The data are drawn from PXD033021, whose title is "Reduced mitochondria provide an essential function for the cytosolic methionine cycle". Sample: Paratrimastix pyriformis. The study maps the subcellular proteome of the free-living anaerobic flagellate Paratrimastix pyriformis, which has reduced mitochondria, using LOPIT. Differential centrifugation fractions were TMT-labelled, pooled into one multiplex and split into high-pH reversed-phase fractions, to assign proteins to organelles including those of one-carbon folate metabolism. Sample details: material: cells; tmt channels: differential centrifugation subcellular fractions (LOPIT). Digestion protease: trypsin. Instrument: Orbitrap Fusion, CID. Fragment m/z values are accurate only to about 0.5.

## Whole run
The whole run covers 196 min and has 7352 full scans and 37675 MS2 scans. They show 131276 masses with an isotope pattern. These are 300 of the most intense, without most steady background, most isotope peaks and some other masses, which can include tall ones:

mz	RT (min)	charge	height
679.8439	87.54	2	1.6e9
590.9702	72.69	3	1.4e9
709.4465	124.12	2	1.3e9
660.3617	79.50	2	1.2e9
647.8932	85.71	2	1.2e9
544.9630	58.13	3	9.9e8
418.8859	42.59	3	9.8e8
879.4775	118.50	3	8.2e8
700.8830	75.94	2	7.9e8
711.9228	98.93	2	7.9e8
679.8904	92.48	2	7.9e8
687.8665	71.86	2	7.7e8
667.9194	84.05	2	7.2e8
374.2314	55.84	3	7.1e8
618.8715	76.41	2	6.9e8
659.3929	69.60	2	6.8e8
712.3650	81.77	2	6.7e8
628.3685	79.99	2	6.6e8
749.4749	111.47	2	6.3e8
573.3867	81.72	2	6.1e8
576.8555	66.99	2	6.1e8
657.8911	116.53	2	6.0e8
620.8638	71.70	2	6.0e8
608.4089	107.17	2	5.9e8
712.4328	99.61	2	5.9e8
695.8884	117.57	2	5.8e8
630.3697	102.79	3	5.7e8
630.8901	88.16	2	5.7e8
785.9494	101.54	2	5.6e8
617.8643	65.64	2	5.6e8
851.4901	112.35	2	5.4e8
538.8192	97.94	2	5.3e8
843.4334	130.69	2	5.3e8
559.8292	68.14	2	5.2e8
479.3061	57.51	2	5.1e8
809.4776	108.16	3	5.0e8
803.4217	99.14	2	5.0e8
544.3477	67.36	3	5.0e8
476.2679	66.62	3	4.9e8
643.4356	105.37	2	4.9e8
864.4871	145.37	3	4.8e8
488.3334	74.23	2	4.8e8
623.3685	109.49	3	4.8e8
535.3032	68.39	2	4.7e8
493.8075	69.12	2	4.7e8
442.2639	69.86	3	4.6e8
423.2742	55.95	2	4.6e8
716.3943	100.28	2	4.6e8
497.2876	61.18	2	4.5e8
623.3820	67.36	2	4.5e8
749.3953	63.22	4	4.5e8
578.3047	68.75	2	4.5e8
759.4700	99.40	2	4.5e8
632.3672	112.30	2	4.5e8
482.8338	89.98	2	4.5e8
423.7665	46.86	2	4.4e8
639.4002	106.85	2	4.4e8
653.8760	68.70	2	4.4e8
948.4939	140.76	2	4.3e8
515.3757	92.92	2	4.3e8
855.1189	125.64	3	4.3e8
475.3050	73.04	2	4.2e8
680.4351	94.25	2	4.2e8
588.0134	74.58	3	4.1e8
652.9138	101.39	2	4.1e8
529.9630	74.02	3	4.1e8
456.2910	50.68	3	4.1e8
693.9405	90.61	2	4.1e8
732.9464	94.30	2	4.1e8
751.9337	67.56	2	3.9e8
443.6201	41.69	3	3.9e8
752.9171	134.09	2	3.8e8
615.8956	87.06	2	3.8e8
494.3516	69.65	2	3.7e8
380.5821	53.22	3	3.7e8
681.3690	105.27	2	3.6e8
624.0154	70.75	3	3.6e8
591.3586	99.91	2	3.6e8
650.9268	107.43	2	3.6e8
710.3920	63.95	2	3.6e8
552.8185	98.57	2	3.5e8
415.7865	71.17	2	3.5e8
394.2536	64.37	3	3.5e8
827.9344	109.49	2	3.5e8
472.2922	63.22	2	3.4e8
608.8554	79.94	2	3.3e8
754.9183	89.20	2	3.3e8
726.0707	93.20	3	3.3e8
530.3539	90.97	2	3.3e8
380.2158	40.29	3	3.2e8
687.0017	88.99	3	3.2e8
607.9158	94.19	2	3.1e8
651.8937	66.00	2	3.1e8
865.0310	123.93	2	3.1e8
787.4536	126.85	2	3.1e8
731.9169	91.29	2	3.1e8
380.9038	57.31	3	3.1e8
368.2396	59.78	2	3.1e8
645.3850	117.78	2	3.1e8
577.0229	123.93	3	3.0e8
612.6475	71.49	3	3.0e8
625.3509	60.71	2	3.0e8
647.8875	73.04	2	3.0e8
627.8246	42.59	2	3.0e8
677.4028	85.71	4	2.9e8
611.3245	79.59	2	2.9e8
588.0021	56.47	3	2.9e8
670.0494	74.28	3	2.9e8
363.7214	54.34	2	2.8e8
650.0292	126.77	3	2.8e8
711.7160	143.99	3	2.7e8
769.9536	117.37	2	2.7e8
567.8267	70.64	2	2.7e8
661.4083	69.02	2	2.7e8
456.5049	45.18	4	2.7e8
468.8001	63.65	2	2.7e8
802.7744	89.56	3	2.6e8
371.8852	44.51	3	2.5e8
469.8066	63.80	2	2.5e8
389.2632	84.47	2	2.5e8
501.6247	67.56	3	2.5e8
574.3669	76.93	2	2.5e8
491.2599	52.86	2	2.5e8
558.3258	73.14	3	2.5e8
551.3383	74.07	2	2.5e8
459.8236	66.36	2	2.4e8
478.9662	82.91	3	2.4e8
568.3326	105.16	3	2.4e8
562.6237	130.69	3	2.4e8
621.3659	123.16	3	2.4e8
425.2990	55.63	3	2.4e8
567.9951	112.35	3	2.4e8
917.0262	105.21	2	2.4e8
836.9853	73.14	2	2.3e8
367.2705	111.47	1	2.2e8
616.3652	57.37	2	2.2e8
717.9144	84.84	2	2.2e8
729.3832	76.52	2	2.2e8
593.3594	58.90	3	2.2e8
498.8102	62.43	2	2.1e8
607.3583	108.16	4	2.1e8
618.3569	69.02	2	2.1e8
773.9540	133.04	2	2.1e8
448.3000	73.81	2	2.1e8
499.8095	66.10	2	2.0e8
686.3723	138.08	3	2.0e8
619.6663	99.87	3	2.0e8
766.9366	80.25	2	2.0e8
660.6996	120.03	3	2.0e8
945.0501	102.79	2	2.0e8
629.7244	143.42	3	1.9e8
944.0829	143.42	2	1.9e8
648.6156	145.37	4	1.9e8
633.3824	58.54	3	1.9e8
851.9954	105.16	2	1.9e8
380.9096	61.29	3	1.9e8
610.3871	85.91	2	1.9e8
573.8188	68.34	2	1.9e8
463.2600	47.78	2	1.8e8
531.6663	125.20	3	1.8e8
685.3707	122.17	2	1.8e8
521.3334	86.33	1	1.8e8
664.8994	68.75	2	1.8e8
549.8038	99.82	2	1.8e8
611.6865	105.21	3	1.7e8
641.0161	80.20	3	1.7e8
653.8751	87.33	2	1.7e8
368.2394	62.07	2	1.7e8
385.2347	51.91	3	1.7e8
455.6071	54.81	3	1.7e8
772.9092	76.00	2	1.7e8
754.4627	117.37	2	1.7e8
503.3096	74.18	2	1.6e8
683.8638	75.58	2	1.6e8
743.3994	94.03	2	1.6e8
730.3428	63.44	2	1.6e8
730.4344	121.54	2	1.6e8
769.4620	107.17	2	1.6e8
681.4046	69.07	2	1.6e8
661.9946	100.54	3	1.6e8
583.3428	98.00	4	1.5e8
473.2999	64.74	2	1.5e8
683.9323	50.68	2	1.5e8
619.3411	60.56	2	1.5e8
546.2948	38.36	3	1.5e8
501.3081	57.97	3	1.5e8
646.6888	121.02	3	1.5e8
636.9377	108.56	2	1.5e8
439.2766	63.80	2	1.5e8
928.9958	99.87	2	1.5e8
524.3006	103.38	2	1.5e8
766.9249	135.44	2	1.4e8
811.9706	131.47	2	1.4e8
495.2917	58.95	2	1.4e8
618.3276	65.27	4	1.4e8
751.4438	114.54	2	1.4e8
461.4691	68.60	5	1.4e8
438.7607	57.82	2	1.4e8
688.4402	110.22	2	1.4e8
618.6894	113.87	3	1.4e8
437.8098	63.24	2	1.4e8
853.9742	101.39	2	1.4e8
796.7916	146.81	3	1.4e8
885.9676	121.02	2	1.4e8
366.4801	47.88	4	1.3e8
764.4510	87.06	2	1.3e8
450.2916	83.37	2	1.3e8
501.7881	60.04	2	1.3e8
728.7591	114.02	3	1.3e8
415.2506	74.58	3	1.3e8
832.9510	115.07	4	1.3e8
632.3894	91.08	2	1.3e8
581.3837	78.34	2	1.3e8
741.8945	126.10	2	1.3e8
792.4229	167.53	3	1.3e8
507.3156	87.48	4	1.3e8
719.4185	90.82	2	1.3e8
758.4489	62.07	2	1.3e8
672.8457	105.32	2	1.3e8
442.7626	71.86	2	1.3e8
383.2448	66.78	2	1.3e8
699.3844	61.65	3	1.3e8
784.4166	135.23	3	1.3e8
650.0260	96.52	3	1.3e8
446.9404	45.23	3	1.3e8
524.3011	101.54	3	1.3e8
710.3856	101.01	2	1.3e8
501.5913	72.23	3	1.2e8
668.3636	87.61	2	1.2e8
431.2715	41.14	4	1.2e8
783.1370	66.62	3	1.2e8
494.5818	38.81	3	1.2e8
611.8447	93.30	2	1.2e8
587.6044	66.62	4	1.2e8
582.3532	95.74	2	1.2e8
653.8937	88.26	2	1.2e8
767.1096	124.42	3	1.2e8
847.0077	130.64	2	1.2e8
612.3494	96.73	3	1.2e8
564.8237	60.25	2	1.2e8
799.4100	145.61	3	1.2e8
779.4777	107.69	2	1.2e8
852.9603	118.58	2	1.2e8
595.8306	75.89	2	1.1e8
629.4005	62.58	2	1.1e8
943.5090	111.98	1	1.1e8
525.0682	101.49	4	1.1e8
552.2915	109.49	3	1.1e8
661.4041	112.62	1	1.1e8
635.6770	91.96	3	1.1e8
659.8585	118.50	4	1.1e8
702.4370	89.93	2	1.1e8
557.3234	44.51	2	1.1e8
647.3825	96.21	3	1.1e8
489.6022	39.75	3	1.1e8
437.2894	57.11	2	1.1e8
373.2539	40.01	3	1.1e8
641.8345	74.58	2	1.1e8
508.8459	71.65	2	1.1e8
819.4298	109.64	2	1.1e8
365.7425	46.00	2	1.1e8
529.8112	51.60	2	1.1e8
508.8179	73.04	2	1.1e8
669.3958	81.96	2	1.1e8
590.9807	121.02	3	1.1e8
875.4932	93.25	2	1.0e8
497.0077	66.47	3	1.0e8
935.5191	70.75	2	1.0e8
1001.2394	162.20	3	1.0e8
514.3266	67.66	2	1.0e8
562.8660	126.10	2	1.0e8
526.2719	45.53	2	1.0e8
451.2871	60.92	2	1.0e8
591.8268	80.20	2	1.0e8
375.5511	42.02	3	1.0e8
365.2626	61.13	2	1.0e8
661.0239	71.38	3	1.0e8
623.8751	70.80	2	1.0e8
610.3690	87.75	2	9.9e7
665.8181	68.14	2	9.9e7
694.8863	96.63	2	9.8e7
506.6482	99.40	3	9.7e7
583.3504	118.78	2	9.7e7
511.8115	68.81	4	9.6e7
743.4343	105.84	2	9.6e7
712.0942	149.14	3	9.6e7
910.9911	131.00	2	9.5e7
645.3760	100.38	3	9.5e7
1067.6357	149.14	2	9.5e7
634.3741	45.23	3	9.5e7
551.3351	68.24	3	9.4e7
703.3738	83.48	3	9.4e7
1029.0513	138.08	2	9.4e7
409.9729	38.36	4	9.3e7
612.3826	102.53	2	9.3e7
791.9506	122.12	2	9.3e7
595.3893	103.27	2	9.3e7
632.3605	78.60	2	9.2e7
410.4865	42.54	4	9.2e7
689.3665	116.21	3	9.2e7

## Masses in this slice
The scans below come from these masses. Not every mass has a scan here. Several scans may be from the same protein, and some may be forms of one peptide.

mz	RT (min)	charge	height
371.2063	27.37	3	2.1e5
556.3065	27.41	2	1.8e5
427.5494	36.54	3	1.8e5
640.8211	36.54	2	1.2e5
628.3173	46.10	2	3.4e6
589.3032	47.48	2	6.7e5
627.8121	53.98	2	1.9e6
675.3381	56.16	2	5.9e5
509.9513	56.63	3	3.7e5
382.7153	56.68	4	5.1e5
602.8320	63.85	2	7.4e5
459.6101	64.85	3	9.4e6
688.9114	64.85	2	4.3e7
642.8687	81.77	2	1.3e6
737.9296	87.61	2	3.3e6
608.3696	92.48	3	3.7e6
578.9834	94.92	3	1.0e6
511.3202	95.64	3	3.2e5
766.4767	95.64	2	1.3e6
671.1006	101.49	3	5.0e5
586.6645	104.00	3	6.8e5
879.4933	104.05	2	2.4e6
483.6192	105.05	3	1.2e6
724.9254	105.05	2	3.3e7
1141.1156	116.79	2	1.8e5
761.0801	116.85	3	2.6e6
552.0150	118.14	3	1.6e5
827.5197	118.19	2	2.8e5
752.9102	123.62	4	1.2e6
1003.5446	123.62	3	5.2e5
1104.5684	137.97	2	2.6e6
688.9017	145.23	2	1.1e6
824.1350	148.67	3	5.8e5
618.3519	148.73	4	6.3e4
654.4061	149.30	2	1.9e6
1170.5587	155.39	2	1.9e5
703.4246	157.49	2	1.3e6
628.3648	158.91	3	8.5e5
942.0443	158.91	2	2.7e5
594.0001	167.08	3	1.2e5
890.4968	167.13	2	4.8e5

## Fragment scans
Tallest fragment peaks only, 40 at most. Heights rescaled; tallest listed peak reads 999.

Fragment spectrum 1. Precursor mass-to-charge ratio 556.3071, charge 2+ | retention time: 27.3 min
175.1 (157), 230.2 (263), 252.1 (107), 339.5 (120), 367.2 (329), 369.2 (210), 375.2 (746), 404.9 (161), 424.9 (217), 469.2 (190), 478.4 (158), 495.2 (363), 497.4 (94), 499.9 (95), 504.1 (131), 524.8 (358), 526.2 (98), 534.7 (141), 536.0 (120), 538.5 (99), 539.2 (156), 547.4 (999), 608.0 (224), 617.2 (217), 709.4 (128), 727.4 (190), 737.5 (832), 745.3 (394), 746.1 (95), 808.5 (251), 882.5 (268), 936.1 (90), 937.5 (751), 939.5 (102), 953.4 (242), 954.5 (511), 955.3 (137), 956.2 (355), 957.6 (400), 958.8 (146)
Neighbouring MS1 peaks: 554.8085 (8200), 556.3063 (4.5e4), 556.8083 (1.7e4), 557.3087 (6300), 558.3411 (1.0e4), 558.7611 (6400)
Ions assigned: 175.1 -> y1; 367.2 -> b1; 375.2 -> y3; 404.9 -> b5^2; 469.2 -> b6^2; 478.4 -> b2-17; 495.2 -> b2; 504.1 -> y4; 547.4 -> prec-18^2; 617.2 -> y5; 709.4 -> a4; 727.4 -> y6-18; 737.5 -> b4; 745.3 -> y6; 808.5 -> b5; 937.5 -> b6
Top candidate: (tmt)-HQIEAER 0.99

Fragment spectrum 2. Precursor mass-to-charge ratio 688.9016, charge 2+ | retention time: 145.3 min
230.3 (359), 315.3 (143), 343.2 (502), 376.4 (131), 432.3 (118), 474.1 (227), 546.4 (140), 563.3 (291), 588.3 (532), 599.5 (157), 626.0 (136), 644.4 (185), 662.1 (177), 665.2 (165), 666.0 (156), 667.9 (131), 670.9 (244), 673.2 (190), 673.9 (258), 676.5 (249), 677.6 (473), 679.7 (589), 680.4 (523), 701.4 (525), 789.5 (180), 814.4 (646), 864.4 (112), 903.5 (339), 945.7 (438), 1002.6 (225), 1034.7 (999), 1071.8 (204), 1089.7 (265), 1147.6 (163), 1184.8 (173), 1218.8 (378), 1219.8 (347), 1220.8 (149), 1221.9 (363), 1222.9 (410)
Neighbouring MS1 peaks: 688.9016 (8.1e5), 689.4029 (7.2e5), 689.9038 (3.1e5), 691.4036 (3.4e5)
Ions assigned: 315.3 -> a1; 343.2 -> b1; 432.3 -> y4; 474.1 -> b2; 563.3 -> y5; 588.3 -> b3; 676.5 -> y6; 679.7 -> prec-18^2; 701.4 -> b4; 789.5 -> y7; 814.4 -> b5; 903.5 -> y8; 945.7 -> b6; 1002.6 -> b7; 1034.7 -> y9; 1089.7 -> b8; 1184.8 -> b9-18
Top candidate: (tmt)-LMNILMGSLR 0.99

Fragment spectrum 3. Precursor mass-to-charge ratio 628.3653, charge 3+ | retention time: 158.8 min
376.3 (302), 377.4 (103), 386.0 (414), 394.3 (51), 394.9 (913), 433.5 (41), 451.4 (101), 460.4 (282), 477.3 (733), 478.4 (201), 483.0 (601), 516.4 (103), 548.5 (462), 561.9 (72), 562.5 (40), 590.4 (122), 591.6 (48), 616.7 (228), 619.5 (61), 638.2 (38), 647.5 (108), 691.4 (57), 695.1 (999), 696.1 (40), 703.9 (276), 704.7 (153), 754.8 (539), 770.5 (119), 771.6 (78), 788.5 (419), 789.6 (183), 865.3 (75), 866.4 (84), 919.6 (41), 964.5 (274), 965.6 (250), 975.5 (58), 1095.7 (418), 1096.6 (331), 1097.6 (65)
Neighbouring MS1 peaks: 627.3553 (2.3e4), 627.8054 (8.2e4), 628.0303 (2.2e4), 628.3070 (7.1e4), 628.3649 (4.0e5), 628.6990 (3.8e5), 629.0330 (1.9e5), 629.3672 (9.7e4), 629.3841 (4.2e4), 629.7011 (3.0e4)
Ions assigned: 376.3 -> y1; 377.4 -> y1 M+1; 394.9 -> y5^2; 451.4 -> y6-18^2; 460.4 -> y6^2; 477.3 -> y2; 483.0 -> b6^2; 548.5 -> b7^2; 590.4 -> y3; 619.5 -> b3-18; 647.5 -> b9^2; 691.4 -> y4; 695.1 -> b10-18^2; 703.9 -> b10^2; 754.8 -> b11^2; 770.5 -> y5-18; 788.5 -> y5; 789.6 -> y5 M+1; 919.6 -> y6; 964.5 -> b6; 1095.7 -> b7; 1096.6 -> b7 M+1
Top candidate: (tmt)-YLMDLVMPTLTK(tmt) 0.99

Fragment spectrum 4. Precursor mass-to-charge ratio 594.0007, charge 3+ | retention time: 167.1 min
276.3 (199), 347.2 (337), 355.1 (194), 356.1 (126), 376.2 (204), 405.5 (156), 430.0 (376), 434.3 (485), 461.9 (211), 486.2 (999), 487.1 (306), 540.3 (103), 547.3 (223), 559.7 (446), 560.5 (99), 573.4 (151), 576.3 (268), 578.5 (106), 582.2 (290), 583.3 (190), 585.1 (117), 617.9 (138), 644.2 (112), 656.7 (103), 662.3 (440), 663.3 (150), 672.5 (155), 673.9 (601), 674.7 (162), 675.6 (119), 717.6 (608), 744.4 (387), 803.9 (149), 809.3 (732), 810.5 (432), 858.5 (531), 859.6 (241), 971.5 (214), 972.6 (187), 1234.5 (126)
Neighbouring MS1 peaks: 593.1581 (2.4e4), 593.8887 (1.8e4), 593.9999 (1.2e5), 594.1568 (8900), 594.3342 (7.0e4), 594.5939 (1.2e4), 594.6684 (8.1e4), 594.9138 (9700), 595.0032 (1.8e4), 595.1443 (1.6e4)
Ions assigned: 276.3 -> y2; 347.2 -> y3; 405.5 -> y7^2; 434.3 -> y4; 461.9 -> y8^2; 486.2 -> b6^2; 547.3 -> y5; 559.7 -> b7^2; 662.3 -> y6; 663.3 -> y6 M+1; 672.5 -> b4; 673.9 -> b9^2; 717.6 -> b10^2; 803.9 -> b12^2; 809.3 -> y7; 810.5 -> y7 M+1; 858.5 -> b5; 859.6 -> b5 M+1; 971.5 -> b6
Top candidate: (tmt)-LIDTWLFDLSATR 0.99

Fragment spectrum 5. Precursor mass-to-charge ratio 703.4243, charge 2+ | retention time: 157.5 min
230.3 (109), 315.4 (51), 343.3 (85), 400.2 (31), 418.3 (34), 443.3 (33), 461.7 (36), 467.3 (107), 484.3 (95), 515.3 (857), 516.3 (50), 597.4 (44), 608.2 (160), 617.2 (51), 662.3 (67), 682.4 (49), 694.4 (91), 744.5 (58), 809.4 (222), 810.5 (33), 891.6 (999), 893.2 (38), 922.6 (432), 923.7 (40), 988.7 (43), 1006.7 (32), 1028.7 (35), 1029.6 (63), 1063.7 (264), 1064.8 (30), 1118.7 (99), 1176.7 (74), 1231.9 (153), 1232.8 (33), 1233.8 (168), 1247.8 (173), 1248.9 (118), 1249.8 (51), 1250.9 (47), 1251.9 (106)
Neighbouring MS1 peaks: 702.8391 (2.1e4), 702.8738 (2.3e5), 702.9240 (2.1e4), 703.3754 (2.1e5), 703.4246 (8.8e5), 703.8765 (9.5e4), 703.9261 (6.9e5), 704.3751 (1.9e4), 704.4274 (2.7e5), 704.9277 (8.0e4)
Ions assigned: 315.4 -> a1; 343.3 -> b1; 400.2 -> b2; 467.3 -> y4-17; 484.3 -> y4; 515.3 -> b3; 516.3 -> b3 M+1; 597.4 -> y5; 662.3 -> b4; 694.4 -> prec-18^2; 744.5 -> y6; 809.4 -> b5; 810.5 -> b5 M+1; 891.6 -> y7; 922.6 -> b6; 923.7 -> b6 M+1; 988.7 -> y8-18; 1006.7 -> y8; 1063.7 -> y9; 1064.8 -> y9 M+1; 1118.7 -> b8; 1231.9 -> b9; 1232.8 -> b9 M+1
Top candidate: (tmt)-LGDFFLPVLR 0.99

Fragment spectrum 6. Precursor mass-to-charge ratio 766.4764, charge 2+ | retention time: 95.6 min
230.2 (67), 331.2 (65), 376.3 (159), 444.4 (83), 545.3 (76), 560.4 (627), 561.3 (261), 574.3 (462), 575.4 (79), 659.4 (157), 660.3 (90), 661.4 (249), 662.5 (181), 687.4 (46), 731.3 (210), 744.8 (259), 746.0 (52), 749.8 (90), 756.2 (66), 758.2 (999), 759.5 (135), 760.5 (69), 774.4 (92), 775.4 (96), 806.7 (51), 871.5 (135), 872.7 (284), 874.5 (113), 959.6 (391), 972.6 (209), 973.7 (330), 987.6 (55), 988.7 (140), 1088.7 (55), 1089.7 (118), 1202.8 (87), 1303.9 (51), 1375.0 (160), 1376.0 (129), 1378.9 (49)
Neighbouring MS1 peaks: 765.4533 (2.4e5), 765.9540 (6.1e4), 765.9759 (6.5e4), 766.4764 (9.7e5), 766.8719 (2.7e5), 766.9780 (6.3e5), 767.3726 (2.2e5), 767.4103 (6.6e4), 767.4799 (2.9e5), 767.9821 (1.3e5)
Ions assigned: 331.2 -> b1; 376.3 -> y1; 444.4 -> b2; 545.3 -> b3; 560.4 -> y3; 561.3 -> y3 M+1; 659.4 -> b4; 661.4 -> y4; 774.4 -> y5; 871.5 -> b6; 972.6 -> b7; 987.6 -> y7; 1088.7 -> y8
Top candidate: (tmt)-TITNVLTPSK(tmt) 0.99

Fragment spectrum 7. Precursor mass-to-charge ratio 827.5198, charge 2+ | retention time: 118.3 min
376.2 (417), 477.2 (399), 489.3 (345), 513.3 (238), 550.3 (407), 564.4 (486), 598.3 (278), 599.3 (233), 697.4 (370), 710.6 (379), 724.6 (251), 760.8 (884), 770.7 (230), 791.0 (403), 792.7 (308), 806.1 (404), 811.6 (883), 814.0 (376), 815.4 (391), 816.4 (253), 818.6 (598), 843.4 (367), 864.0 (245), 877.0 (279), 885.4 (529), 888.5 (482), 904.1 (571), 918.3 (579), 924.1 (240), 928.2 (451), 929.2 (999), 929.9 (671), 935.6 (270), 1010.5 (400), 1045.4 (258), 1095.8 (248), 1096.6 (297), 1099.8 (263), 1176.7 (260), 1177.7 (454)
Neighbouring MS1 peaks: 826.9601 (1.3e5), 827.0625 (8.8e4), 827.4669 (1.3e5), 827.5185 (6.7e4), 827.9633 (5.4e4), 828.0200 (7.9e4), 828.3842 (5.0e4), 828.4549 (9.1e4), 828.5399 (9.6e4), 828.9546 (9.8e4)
Ions assigned: 376.2 -> y1; 513.3 -> b3; 598.3 -> a4; 697.4 -> b5; 811.6 -> b6; 818.6 -> prec-18^2; 843.4 -> y6
Top candidate: (tmt)-IAVIANPLAGEK(tmt) 0.90

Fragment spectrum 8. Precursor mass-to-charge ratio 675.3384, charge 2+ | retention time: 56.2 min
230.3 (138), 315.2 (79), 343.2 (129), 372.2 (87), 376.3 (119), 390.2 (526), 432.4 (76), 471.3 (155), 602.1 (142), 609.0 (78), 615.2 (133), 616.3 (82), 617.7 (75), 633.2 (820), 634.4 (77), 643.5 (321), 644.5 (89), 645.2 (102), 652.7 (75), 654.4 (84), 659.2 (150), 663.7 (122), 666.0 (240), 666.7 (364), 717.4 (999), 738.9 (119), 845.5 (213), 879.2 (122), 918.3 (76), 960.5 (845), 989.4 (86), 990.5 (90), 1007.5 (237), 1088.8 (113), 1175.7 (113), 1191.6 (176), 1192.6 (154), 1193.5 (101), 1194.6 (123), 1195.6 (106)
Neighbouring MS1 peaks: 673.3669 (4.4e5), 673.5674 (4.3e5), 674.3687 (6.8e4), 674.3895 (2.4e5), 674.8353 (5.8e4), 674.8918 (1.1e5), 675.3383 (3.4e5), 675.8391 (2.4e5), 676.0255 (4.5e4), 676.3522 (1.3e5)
Ions assigned: 315.2 -> a1; 343.2 -> b1; 372.2 -> y3-18; 390.2 -> y3; 471.3 -> b2; 615.2 -> y5-18; 633.2 -> y5; 634.4 -> y5 M+1; 666.7 -> prec-18^2; 717.4 -> b4; 845.5 -> b5; 879.2 -> y7; 960.5 -> b6; 989.4 -> y8-18; 990.5 -> y8-17; 1007.5 -> y8; 1175.7 -> b8
Top candidate: (tmt)-LQMDQDQSR 0.99

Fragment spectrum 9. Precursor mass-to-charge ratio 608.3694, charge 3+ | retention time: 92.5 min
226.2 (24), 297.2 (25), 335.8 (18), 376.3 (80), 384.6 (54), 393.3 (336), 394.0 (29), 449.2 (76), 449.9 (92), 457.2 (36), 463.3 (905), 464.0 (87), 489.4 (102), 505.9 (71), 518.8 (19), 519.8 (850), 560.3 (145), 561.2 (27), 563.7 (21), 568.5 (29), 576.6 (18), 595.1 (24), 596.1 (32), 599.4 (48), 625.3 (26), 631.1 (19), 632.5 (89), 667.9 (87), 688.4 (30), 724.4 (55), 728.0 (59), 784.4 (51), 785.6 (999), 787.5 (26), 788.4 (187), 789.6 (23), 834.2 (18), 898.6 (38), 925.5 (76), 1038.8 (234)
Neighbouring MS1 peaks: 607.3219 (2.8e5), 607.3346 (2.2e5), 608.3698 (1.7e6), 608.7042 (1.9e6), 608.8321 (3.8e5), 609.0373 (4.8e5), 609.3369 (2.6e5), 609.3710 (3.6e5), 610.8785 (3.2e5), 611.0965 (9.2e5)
Ions assigned: 376.3 -> y1; 393.3 -> y5^2; 449.9 -> y6^2; 457.2 -> b2; 463.3 -> b6^2; 489.4 -> y2; 519.8 -> b7^2; 560.3 -> y3; 561.2 -> y3 M+1; 568.5 -> b8^2; 625.3 -> b4; 632.5 -> b9^2; 667.9 -> b10^2; 688.4 -> y4; 724.4 -> b11^2; 785.6 -> y5; 788.4 -> b5; 789.6 -> b5 M+1; 898.6 -> y6; 925.5 -> b6; 1038.8 -> b7
Top candidate: (tmt)-NIPAYHLPQAIK(tmt) 0.99

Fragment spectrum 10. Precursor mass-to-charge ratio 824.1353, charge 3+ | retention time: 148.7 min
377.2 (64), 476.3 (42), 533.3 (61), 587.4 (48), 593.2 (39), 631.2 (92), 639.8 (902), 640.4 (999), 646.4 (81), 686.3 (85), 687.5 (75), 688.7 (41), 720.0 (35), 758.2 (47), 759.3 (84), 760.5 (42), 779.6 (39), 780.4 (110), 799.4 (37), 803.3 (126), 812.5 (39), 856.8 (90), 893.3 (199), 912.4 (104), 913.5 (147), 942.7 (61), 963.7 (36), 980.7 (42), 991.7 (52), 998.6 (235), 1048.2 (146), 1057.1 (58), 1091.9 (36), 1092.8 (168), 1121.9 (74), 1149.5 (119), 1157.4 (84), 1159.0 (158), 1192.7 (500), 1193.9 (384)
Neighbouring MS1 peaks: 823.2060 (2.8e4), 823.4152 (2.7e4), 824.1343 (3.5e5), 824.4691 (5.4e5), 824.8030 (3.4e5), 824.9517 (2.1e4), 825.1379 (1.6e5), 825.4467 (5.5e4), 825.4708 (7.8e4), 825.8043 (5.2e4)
Ions assigned: 377.2 -> b1; 476.3 -> b2; 533.3 -> b3; 587.4 -> y5; 639.8 -> y11^2; 646.4 -> b4; 686.3 -> y6; 759.3 -> b5; 760.5 -> b5 M+1; 780.4 -> b12^2; 856.8 -> y15^2; 893.3 -> b14^2; 912.4 -> y8; 913.5 -> y16^2; 942.7 -> b15^2; 963.7 -> b7; 1091.9 -> b18^2; 1192.7 -> b9
Top candidate: (tmt)-FVGLLGFNDPIRPEVPMAIR 0.98

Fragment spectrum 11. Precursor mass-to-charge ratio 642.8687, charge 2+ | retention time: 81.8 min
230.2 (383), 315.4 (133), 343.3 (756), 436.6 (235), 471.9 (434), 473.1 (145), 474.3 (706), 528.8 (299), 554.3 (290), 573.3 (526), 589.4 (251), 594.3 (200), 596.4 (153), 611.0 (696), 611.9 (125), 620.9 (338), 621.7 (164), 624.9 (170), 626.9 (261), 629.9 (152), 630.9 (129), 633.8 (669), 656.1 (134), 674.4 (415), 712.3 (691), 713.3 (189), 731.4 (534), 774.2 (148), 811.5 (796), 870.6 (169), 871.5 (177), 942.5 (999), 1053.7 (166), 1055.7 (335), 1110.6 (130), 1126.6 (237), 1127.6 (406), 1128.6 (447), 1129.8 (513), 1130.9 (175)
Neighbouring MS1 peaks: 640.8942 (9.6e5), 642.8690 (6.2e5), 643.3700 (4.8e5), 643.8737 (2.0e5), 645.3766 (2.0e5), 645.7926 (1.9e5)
Ions assigned: 315.4 -> a1; 343.3 -> b1; 471.9 -> y10^2; 474.3 -> b2; 554.3 -> y6; 573.3 -> b3; 594.3 -> y7-17; 633.8 -> prec-18^2; 674.4 -> b4; 712.3 -> y8; 713.3 -> y8 M+1; 731.4 -> b5; 811.5 -> y9; 942.5 -> y10; 1053.7 -> b9; 1110.6 -> b10
Top candidate: (tmt)-LMVTGPPGAGR 0.99

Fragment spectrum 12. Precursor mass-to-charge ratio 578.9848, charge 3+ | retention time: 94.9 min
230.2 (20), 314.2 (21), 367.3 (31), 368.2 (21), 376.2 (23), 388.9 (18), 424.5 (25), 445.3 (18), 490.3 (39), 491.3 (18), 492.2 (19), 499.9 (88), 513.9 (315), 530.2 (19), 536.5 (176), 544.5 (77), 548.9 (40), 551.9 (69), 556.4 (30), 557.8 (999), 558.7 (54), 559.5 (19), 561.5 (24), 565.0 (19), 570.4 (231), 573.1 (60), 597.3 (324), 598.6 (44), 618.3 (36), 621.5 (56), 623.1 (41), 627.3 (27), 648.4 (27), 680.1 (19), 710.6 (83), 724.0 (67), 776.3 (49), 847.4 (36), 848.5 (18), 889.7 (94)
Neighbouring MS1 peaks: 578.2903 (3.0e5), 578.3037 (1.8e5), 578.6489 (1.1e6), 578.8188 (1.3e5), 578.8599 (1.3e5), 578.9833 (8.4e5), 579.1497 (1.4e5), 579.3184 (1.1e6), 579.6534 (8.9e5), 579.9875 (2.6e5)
Ions assigned: none made
Top candidate: none found

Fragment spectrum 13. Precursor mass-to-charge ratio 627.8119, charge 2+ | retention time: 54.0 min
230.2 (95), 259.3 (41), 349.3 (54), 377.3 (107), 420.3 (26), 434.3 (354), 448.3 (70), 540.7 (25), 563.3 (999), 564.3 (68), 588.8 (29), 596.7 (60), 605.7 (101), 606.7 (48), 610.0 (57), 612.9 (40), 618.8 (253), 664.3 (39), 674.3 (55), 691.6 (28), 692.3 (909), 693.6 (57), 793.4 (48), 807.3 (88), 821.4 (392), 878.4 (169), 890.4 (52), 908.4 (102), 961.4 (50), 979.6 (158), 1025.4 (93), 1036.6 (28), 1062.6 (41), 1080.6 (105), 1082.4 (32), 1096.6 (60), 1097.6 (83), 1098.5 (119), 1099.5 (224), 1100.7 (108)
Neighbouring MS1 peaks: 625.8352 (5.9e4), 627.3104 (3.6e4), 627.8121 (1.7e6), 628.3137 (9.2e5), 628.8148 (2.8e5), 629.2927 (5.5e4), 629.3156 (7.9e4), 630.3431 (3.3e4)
Ions assigned: 259.3 -> y2-17; 349.3 -> a1; 377.3 -> b1; 420.3 -> a2; 434.3 -> y4; 448.3 -> b2; 563.3 -> y5; 564.3 -> y5 M+1; 618.8 -> prec-18^2; 664.3 -> a4; 692.3 -> y6; 793.4 -> a5; 807.3 -> y7; 821.4 -> b5; 878.4 -> y8; 890.4 -> b6-18; 908.4 -> b6; 961.4 -> b7-18; 979.6 -> b7; 1062.6 -> b8-18; 1080.6 -> b8
Top candidate: (tmt)-FADEESATR 0.99

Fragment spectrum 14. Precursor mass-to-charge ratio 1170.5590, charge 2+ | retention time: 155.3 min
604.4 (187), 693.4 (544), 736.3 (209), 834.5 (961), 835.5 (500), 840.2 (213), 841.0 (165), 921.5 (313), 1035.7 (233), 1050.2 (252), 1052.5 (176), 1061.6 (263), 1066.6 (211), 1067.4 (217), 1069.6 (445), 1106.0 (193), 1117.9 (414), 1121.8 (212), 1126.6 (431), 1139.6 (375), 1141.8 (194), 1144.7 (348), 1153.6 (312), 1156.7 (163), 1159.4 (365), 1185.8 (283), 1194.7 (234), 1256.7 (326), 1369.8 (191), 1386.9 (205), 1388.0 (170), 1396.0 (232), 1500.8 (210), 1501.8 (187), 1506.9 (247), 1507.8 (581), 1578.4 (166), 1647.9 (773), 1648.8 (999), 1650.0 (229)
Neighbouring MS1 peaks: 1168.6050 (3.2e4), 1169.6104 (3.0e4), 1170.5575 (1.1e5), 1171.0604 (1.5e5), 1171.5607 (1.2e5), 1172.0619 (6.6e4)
Ions assigned: 604.4 -> b3-18; 693.4 -> y6; 834.5 -> b5; 835.5 -> b5 M+1; 921.5 -> b6; 1066.6 -> b7-18; 1185.8 -> b8; 1256.7 -> y11; 1369.8 -> b10-17; 1386.9 -> b10; 1388.0 -> b10 M+1; 1500.8 -> b11; 1501.8 -> b11 M+1; 1506.9 -> y13; 1647.9 -> b12
Top candidate: (tmt)-TC(cam)MLVSYTSNNFPTEYLA 0.90

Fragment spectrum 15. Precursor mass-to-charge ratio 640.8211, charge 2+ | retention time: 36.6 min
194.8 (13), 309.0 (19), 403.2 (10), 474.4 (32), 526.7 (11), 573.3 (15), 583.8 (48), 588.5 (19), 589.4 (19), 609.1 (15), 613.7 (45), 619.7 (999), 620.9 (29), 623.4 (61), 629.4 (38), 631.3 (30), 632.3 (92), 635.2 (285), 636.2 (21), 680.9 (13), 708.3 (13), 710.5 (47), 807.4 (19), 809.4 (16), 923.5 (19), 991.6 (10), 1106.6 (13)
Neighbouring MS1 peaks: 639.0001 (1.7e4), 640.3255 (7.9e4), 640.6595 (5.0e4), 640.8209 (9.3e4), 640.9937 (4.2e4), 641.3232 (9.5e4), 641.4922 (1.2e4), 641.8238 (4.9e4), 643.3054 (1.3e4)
Ions assigned: 403.2 -> y3; 474.4 -> y4; 583.8 -> y10^2; 708.3 -> b6; 710.5 -> y6; 807.4 -> b7; 1106.6 -> b10
Top candidate: NNENVHVAIDR 0.90

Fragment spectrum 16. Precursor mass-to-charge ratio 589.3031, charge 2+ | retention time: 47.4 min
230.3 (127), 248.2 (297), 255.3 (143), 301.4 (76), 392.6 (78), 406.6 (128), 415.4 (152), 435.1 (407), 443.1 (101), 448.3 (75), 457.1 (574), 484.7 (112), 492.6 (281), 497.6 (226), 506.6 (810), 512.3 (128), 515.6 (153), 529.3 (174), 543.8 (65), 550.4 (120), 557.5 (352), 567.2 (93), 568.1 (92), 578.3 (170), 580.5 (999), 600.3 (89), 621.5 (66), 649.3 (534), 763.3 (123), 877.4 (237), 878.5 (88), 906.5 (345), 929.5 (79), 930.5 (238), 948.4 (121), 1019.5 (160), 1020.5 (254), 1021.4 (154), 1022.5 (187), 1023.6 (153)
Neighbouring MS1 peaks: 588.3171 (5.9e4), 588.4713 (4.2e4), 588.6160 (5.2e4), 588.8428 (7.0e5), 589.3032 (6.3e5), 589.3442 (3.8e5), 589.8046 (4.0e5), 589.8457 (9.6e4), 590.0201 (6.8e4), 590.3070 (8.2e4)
Ions assigned: 301.4 -> b1; 512.3 -> y4-17; 529.3 -> y4; 550.4 -> a3; 578.3 -> b3; 580.5 -> prec-18^2; 600.3 -> y5; 649.3 -> b4; 763.3 -> y6; 877.4 -> y7; 878.5 -> y7 M+1; 906.5 -> b6
Top candidate: (tmt)-ANYAPC(cam)PR 0.99

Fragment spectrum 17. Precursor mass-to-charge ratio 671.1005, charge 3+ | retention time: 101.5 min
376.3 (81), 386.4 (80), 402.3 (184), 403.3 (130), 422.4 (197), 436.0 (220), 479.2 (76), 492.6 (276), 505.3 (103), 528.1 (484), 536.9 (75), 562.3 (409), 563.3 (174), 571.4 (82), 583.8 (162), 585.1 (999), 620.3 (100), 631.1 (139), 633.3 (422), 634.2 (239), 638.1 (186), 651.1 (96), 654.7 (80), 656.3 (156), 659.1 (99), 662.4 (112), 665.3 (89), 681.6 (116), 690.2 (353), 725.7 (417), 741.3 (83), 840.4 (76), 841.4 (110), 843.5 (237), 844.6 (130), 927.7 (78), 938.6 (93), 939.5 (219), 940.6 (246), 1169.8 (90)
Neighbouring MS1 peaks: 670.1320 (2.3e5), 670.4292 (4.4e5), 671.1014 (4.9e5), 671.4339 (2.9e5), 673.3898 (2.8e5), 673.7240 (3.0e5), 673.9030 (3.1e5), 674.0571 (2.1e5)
Ions assigned: 376.3 -> y1; 386.4 -> b3^2; 422.4 -> y6^2; 436.0 -> b4^2; 479.2 -> y7^2; 492.6 -> b5^2; 505.3 -> y2; 528.1 -> b6^2; 562.3 -> y3; 563.3 -> y3 M+1; 571.4 -> y9^2; 585.1 -> b7^2; 633.3 -> y4; 656.3 -> y11^2; 665.3 -> prec-18^3; 690.2 -> b9^2; 725.7 -> b10^2; 843.5 -> y6; 844.6 -> y6 M+1
Top candidate: (tmt)-K(tmt)IAVIANPLAGEK(tmt) 0.99

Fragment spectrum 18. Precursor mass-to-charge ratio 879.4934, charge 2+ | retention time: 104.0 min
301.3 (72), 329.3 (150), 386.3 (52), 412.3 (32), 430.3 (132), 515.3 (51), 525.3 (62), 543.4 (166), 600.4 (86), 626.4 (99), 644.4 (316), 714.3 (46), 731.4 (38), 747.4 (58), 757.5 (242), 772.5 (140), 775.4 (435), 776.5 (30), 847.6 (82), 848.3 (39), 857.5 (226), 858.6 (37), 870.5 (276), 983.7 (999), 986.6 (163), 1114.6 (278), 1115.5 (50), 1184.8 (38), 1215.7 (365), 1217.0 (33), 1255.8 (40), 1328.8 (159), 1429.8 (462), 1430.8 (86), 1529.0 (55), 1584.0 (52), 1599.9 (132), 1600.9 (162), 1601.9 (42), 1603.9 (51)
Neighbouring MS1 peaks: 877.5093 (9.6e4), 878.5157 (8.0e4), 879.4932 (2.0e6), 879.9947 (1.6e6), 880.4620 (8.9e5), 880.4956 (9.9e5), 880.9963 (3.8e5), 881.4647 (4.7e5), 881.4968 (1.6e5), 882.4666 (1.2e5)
Ions assigned: 301.3 -> a1; 329.3 -> b1; 412.3 -> b2-18; 430.3 -> b2; 515.3 -> a3; 525.3 -> b3-18; 543.4 -> b3; 626.4 -> b4-18; 644.4 -> b4; 747.4 -> a5; 757.5 -> b5-18; 772.5 -> y7; 775.4 -> b5; 776.5 -> b5 M+1; 870.5 -> prec-18^2; 983.7 -> y9; 986.6 -> b7; 1114.6 -> y10; 1115.5 -> y10 M+1; 1184.8 -> b9; 1215.7 -> y11; 1255.8 -> b10; 1328.8 -> y12; 1429.8 -> y13; 1430.8 -> y13 M+1; 1584.0 -> b13
Top candidate: (tmt)-VTLTMPNPTASQIR 0.99

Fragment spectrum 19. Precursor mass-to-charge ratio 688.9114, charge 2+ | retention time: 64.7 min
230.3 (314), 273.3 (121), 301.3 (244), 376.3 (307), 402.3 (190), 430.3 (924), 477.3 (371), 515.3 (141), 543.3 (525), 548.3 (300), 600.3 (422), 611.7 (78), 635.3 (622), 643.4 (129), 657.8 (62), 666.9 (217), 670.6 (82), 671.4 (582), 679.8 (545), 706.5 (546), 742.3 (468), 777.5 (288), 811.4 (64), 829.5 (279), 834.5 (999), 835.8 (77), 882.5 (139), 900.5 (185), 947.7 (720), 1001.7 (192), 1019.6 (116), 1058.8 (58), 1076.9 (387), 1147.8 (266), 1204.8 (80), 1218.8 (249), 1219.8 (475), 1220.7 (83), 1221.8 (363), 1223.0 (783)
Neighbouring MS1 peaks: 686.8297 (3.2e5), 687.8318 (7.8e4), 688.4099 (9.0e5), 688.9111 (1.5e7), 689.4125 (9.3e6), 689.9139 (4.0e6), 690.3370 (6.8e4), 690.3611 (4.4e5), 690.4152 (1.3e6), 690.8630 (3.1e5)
Ions assigned: 273.3 -> a1; 301.3 -> b1; 376.3 -> y1; 402.3 -> a2; 430.3 -> b2; 477.3 -> y2; 515.3 -> a3; 543.3 -> b3; 548.3 -> y3; 600.3 -> b4; 635.3 -> y4; 643.4 -> a5; 671.4 -> b5; 679.8 -> prec-18^2; 706.5 -> y5; 742.3 -> b6; 777.5 -> y6; 811.4 -> b7-18; 829.5 -> b7; 834.5 -> y7; 882.5 -> b8-18; 900.5 -> b8; 947.7 -> y8; 1001.7 -> b9; 1058.8 -> y9-18
Top candidate: (tmt)-AELGAASATK(tmt) 0.99

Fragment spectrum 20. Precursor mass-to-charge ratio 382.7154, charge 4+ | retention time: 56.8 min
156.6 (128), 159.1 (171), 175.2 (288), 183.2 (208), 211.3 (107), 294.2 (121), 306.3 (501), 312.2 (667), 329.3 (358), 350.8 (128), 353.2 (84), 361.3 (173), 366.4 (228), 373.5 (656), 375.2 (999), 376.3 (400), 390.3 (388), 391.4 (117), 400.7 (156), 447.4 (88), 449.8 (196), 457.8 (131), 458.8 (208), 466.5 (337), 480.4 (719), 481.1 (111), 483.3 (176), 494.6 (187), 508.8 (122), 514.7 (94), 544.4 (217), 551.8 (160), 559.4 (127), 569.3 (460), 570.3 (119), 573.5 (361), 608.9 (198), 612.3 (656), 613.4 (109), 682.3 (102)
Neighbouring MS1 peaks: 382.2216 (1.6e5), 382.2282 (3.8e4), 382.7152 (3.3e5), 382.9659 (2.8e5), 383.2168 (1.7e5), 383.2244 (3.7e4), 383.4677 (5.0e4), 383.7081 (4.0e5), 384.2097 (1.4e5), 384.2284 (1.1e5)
Ions assigned: 156.6 -> y2^2; 159.1 -> imm. W; 175.2 -> y1; 294.2 -> y2-18; 306.3 -> y7^3; 312.2 -> y2; 329.3 -> b1; 375.2 -> b5^2; 390.3 -> y6^2; 400.7 -> y10^3; 458.8 -> y7^2; 480.4 -> b7^2; 483.3 -> b3; 551.8 -> y9^2; 569.3 -> y4; 570.3 -> y4 M+1; 573.5 -> b8^2; 608.9 -> b9^2; 612.3 -> b4; 613.4 -> b4 M+1; 682.3 -> y5
Top candidate: (tmt)-VPGEHPLWAHR 0.99

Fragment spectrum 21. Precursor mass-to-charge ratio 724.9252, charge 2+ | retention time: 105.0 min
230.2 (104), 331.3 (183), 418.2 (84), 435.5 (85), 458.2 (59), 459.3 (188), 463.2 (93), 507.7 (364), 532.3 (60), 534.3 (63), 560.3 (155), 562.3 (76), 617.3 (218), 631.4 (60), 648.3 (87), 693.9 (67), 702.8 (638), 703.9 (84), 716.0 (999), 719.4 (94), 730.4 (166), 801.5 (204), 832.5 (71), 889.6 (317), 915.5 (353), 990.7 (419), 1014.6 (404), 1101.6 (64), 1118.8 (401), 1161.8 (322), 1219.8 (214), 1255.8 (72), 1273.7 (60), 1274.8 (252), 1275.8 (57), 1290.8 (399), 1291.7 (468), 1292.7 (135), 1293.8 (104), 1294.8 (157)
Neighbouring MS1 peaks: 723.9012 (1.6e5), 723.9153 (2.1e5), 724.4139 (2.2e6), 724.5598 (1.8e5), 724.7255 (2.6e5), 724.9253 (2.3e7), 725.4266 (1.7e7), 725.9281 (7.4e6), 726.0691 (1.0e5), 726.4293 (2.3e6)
Ions assigned: 331.3 -> b1; 418.2 -> y3-17; 435.5 -> y3; 459.3 -> b2; 532.3 -> a3; 534.3 -> y4; 560.3 -> b3; 617.3 -> b4; 631.4 -> y5-17; 648.3 -> y5; 716.0 -> prec-18^2; 719.4 -> y6; 730.4 -> b5; 801.5 -> b6; 832.5 -> y7; 889.6 -> y8; 915.5 -> b7; 990.7 -> y9; 1014.6 -> b8; 1101.6 -> y10-17; 1118.8 -> y10; 1161.8 -> b9; 1274.8 -> b10; 1275.8 -> b10 M+1
Top candidate: (tmt)-TQTGLANVFLR 0.99

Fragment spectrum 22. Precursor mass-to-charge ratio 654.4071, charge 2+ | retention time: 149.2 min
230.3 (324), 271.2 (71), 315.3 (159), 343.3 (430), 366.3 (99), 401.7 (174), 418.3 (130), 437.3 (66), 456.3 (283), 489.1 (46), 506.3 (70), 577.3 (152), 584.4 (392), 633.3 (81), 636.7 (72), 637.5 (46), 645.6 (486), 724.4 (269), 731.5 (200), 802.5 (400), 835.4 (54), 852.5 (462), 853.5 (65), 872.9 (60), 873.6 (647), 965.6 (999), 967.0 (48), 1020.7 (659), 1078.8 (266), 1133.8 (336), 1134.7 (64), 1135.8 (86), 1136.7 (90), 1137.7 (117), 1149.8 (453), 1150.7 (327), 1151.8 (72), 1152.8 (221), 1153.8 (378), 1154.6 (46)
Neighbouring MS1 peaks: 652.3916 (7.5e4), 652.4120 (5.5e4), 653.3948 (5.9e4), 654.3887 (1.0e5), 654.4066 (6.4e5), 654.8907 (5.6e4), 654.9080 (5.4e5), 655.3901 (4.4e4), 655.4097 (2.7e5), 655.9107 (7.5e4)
Ions assigned: 271.2 -> y2-17; 315.3 -> a1; 343.3 -> b1; 418.3 -> y3-17 or y7-17^2; 456.3 -> b2; 506.3 -> y4; 577.3 -> y5; 584.4 -> b3; 645.6 -> prec-18^2; 724.4 -> y6; 731.5 -> b4; 802.5 -> b5; 835.4 -> y7-17; 852.5 -> y7; 853.5 -> y7 M+1; 873.6 -> b6; 965.6 -> y8; 1020.7 -> b7; 1133.8 -> b8; 1134.7 -> b8 M+1
Top candidate: (tmt)-LLQFAAFLR 0.99

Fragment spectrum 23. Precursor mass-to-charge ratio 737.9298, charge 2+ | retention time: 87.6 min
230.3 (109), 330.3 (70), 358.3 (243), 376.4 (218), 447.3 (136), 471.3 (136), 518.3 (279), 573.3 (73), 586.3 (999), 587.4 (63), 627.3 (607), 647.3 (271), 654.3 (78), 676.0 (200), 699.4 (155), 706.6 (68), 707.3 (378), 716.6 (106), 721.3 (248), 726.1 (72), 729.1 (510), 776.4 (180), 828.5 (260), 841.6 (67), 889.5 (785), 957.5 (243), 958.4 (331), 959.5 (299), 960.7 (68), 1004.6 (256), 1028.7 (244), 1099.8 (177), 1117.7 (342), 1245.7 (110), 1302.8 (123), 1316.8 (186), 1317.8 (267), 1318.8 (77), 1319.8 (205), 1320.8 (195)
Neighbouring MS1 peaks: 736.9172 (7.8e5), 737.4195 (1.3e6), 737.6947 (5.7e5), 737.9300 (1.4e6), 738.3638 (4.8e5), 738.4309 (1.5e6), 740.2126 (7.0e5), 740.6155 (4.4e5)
Ions assigned: 330.3 -> a1; 358.3 -> b1; 376.4 -> y1; 447.3 -> y2; 471.3 -> b2; 518.3 -> y3; 586.3 -> b3; 587.4 -> b3 M+1; 647.3 -> y4; 699.4 -> b4; 729.1 -> prec-18^2; 776.4 -> y5; 828.5 -> b5; 889.5 -> y6; 957.5 -> b6; 1004.6 -> y7; 1028.7 -> b7; 1099.8 -> b8 or y8-18; 1117.7 -> y8
Top candidate: (tmt)-QLDLEEAAK(tmt) 0.99

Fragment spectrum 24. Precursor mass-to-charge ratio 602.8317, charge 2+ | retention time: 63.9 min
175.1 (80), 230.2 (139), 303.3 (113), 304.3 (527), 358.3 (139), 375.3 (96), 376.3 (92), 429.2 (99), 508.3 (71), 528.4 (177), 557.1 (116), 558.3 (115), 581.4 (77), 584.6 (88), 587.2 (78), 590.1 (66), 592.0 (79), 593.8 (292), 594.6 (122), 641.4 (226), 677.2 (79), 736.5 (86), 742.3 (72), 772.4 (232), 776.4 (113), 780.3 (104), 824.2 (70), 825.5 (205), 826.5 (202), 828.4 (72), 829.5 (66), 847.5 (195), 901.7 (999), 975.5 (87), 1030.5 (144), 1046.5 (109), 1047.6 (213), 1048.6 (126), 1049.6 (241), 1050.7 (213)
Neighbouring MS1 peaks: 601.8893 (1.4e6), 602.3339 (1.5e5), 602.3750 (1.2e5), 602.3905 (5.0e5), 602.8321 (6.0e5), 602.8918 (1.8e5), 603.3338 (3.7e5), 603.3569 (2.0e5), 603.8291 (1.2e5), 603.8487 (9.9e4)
Ions assigned: 175.1 -> y1; 304.3 -> y2; 358.3 -> b1; 429.2 -> b2; 528.4 -> b3; 593.8 -> prec-18^2; 641.4 -> b4; 772.4 -> b5; 776.4 -> y6; 847.5 -> y7; 901.7 -> b6; 1030.5 -> b7
Top candidate: (tmt)-QAVLMEER 0.99

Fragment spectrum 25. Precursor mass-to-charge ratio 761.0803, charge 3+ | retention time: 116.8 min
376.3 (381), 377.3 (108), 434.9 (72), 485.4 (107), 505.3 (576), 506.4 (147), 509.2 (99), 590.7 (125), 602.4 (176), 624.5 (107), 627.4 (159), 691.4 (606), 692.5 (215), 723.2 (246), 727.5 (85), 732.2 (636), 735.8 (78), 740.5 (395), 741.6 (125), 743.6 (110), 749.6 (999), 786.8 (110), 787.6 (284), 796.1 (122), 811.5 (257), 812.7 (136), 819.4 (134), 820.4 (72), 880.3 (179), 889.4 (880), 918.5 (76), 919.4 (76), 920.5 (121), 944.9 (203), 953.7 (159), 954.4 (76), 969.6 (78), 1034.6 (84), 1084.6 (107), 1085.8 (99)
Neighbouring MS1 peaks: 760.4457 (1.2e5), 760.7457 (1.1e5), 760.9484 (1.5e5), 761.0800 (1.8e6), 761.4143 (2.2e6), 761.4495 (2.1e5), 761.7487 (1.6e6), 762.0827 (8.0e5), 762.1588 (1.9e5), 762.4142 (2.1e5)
Ions assigned: 376.3 -> y1; 377.3 -> y1 M+1; 434.9 -> b7^2; 485.4 -> b8^2; 505.3 -> y2; 506.4 -> y2 M+1; 624.5 -> b10^2; 627.4 -> b4; 691.4 -> y3; 692.5 -> y3 M+1; 732.2 -> b12^2; 735.8 -> y10^2; 740.5 -> b5; 741.6 -> b5 M+1; 796.1 -> b13^2; 811.5 -> b6; 812.7 -> b6 M+1; 819.4 -> y4; 820.4 -> y4 M+1; 889.4 -> b14^2; 920.5 -> y5; 953.7 -> b15^2; 969.6 -> b8; 1034.6 -> y6; 1084.6 -> b9
Top candidate: (tmt)-VAQVLAGTDYNTQWEK(tmt) 0.99

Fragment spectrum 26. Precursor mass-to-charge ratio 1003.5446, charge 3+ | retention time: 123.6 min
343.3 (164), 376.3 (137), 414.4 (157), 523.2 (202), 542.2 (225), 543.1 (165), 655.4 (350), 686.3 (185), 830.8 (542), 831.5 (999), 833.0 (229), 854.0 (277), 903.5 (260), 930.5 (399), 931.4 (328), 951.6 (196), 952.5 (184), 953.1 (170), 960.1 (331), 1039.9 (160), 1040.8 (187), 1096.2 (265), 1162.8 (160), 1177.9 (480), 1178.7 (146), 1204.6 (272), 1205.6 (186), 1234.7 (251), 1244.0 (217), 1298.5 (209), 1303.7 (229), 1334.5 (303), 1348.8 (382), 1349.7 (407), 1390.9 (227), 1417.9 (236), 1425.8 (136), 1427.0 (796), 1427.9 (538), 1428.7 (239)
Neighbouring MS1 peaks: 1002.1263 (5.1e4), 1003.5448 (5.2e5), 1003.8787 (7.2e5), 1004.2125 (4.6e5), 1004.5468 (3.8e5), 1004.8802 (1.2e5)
Ions assigned: 343.3 -> b1; 376.3 -> y1; 414.4 -> b2; 655.4 -> b4; 686.3 -> y3; 830.8 -> y9^2; 854.0 -> b11^2; 903.5 -> b12^2; 930.5 -> y5; 960.1 -> b13^2; 1039.9 -> b14^2; 1096.2 -> y14^2; 1177.9 -> y15^2; 1204.6 -> y7; 1205.6 -> y7 M+1; 1244.0 -> b17^2; 1298.5 -> y17^2; 1303.7 -> y8; 1348.8 -> b10
Top candidate: (tmt)-LAQIYGTEQDK(tmt)VNC(cam)PFYFK(tmt) 0.99

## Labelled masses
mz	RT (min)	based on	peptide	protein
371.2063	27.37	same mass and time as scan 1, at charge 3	(tmt)-HQIEAER	Adenylate kinase 7 (A0ABQ8UMS1)
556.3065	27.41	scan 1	(tmt)-HQIEAER	Adenylate kinase 7 (A0ABQ8UMS1)
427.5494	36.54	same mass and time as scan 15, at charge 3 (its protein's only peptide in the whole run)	NNENVHVAIDR	G domain-containing protein (A0ABQ8UT84) (rests on one peptide)
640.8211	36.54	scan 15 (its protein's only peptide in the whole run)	NNENVHVAIDR	G domain-containing protein (A0ABQ8UT84) (rests on one peptide)
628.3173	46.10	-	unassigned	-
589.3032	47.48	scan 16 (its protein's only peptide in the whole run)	(tmt)-ANYAPC(cam)PR	Centrosomal protein (A0ABQ8U1U3) (rests on one peptide)
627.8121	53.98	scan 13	(tmt)-FADEESATR	Splicing factor U2af 38 kDa subunit (A0ABQ8UJR6)
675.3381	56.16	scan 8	(tmt)-LQMDQDQSR	Cilia- and flagella-associated protein 57 (A0ABQ8UFZ9)
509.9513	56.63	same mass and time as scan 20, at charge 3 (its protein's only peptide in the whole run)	(tmt)-VPGEHPLWAHR	Nicotinamide nmethyltransferase (A0ABQ8UNT9) (rests on one peptide)
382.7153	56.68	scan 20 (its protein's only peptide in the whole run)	(tmt)-VPGEHPLWAHR	Nicotinamide nmethyltransferase (A0ABQ8UNT9) (rests on one peptide)
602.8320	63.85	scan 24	(tmt)-QAVLMEER	Cilia- and flagella-associated protein 57 (A0ABQ8UFZ9)
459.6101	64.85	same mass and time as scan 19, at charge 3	(tmt)-AELGAASATK(tmt)	H/ACA ribonucleoprotein complex subunit 2 (A0ABQ8UZV7)
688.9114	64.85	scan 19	(tmt)-AELGAASATK(tmt)	H/ACA ribonucleoprotein complex subunit 2 (A0ABQ8UZV7)
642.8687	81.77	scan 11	(tmt)-LMVTGPPGAGR	Adenylate kinase 7 (A0ABQ8UMS1)
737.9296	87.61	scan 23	(tmt)-QLDLEEAAK(tmt)	Cilia- and flagella-associated protein 57 (A0ABQ8UFZ9)
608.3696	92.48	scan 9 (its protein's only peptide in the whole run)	(tmt)-NIPAYHLPQAIK(tmt)	R3H domain protein (A0ABQ8UMC2) (rests on one peptide)
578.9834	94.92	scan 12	unassigned	-
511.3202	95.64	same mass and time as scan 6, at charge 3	(tmt)-TITNVLTPSK(tmt)	Rho-related protein rac1A (A0ABQ8UJ44)
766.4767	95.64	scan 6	(tmt)-TITNVLTPSK(tmt)	Rho-related protein rac1A (A0ABQ8UJ44)
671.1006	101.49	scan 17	(tmt)-K(tmt)IAVIANPLAGEK(tmt)	H/ACA ribonucleoprotein complex subunit 2 (A0ABQ8UZV7)
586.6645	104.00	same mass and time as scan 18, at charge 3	(tmt)-VTLTMPNPTASQIR	Uncharacterized protein (A0ABQ8UVD8)
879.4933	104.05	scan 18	(tmt)-VTLTMPNPTASQIR	Uncharacterized protein (A0ABQ8UVD8)
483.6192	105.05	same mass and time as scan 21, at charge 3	(tmt)-TQTGLANVFLR	Rho-related protein rac1A (A0ABQ8UJ44)
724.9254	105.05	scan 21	(tmt)-TQTGLANVFLR	Rho-related protein rac1A (A0ABQ8UJ44)
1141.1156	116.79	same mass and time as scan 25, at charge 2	(tmt)-VAQVLAGTDYNTQWEK(tmt)	Uncharacterized protein (A0ABQ8UVD8)
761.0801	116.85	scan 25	(tmt)-VAQVLAGTDYNTQWEK(tmt)	Uncharacterized protein (A0ABQ8UVD8)
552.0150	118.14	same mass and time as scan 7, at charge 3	(tmt)-IAVIANPLAGEK(tmt)	H/ACA ribonucleoprotein complex subunit 2 (A0ABQ8UZV7)
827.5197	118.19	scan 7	(tmt)-IAVIANPLAGEK(tmt)	H/ACA ribonucleoprotein complex subunit 2 (A0ABQ8UZV7)
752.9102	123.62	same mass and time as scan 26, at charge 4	(tmt)-LAQIYGTEQDK(tmt)VNC(cam)PFYFK(tmt)	Splicing factor U2af 38 kDa subunit (A0ABQ8UJR6)
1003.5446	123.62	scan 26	(tmt)-LAQIYGTEQDK(tmt)VNC(cam)PFYFK(tmt)	Splicing factor U2af 38 kDa subunit (A0ABQ8UJR6)
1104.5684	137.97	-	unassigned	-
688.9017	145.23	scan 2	(tmt)-LMNILMGSLR	Cilia- and flagella-associated protein 57 (A0ABQ8UFZ9)
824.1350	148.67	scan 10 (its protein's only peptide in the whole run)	(tmt)-FVGLLGFNDPIRPEVPMAIR	Ion-transporting P-type ATPase (A0ABQ8ULM8) (rests on one peptide)
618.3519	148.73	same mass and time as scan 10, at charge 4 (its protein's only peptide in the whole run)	(tmt)-FVGLLGFNDPIRPEVPMAIR	Ion-transporting P-type ATPase (A0ABQ8ULM8) (rests on one peptide)
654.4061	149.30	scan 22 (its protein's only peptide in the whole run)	(tmt)-LLQFAAFLR	COPI associated protein (A0ABQ8UFD0) (rests on one peptide)
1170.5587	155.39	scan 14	(tmt)-TC(cam)MLVSYTSNNFPTEYLA	Rho-related protein rac1A (A0ABQ8UJ44)
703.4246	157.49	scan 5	(tmt)-LGDFFLPVLR	UNC93-like protein MFSD11 (A0ABQ8UTE4)
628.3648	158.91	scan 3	(tmt)-YLMDLVMPTLTK(tmt)	Adenylate kinase 7 (A0ABQ8UMS1)
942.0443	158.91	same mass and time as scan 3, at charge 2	(tmt)-YLMDLVMPTLTK(tmt)	Adenylate kinase 7 (A0ABQ8UMS1)
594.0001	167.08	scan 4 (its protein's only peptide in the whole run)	(tmt)-LIDTWLFDLSATR	RNA polymerase II-associated protein 3 (A0ABQ8UDA9) (rests on one peptide)
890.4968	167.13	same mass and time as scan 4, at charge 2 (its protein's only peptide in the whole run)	(tmt)-LIDTWLFDLSATR	RNA polymerase II-associated protein 3 (A0ABQ8UDA9) (rests on one peptide)

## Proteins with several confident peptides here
- Scans 1, 3 and 11: 3 peptides of Adenylate kinase 7 (PAPYR_3531, A0ABQ8UMS1). These scans cover residues 343-353, 590-596 and 618-629 of its 667 residues.
- Scans 2, 8, 23 and 24: 4 peptides of Cilia- and flagella-associated protein 57 (PAPYR_6134, A0ABQ8UFZ9). These scans cover residues 77-86, 643-651, 694-702 and 825-832 of its 1096 residues.
- Scans 6, 14 and 21: 3 peptides of Rho-related protein rac1A (PAPYR_7226, A0ABQ8UJ44). These scans cover residues 25-42 and 190-210 of its 222 residues.
- Scans 7, 17 and 19: 3 peptides of H/ACA ribonucleoprotein complex subunit 2 (PAPYR_959, A0ABQ8UZV7). These scans cover residues 3-15 and 85-94 of its 132 residues.
- Scans 13 and 26: 2 peptides of Splicing factor U2af 38 kDa subunit (PAPYR_5106, A0ABQ8UJR6). These scans cover residues 5-23 and 116-124 of its 312 residues.
- Scans 18 and 25: 2 peptides of Uncharacterized protein (PAPYR_310, A0ABQ8UVD8). These scans cover residues 360-373 and 552-567 of its 577 residues.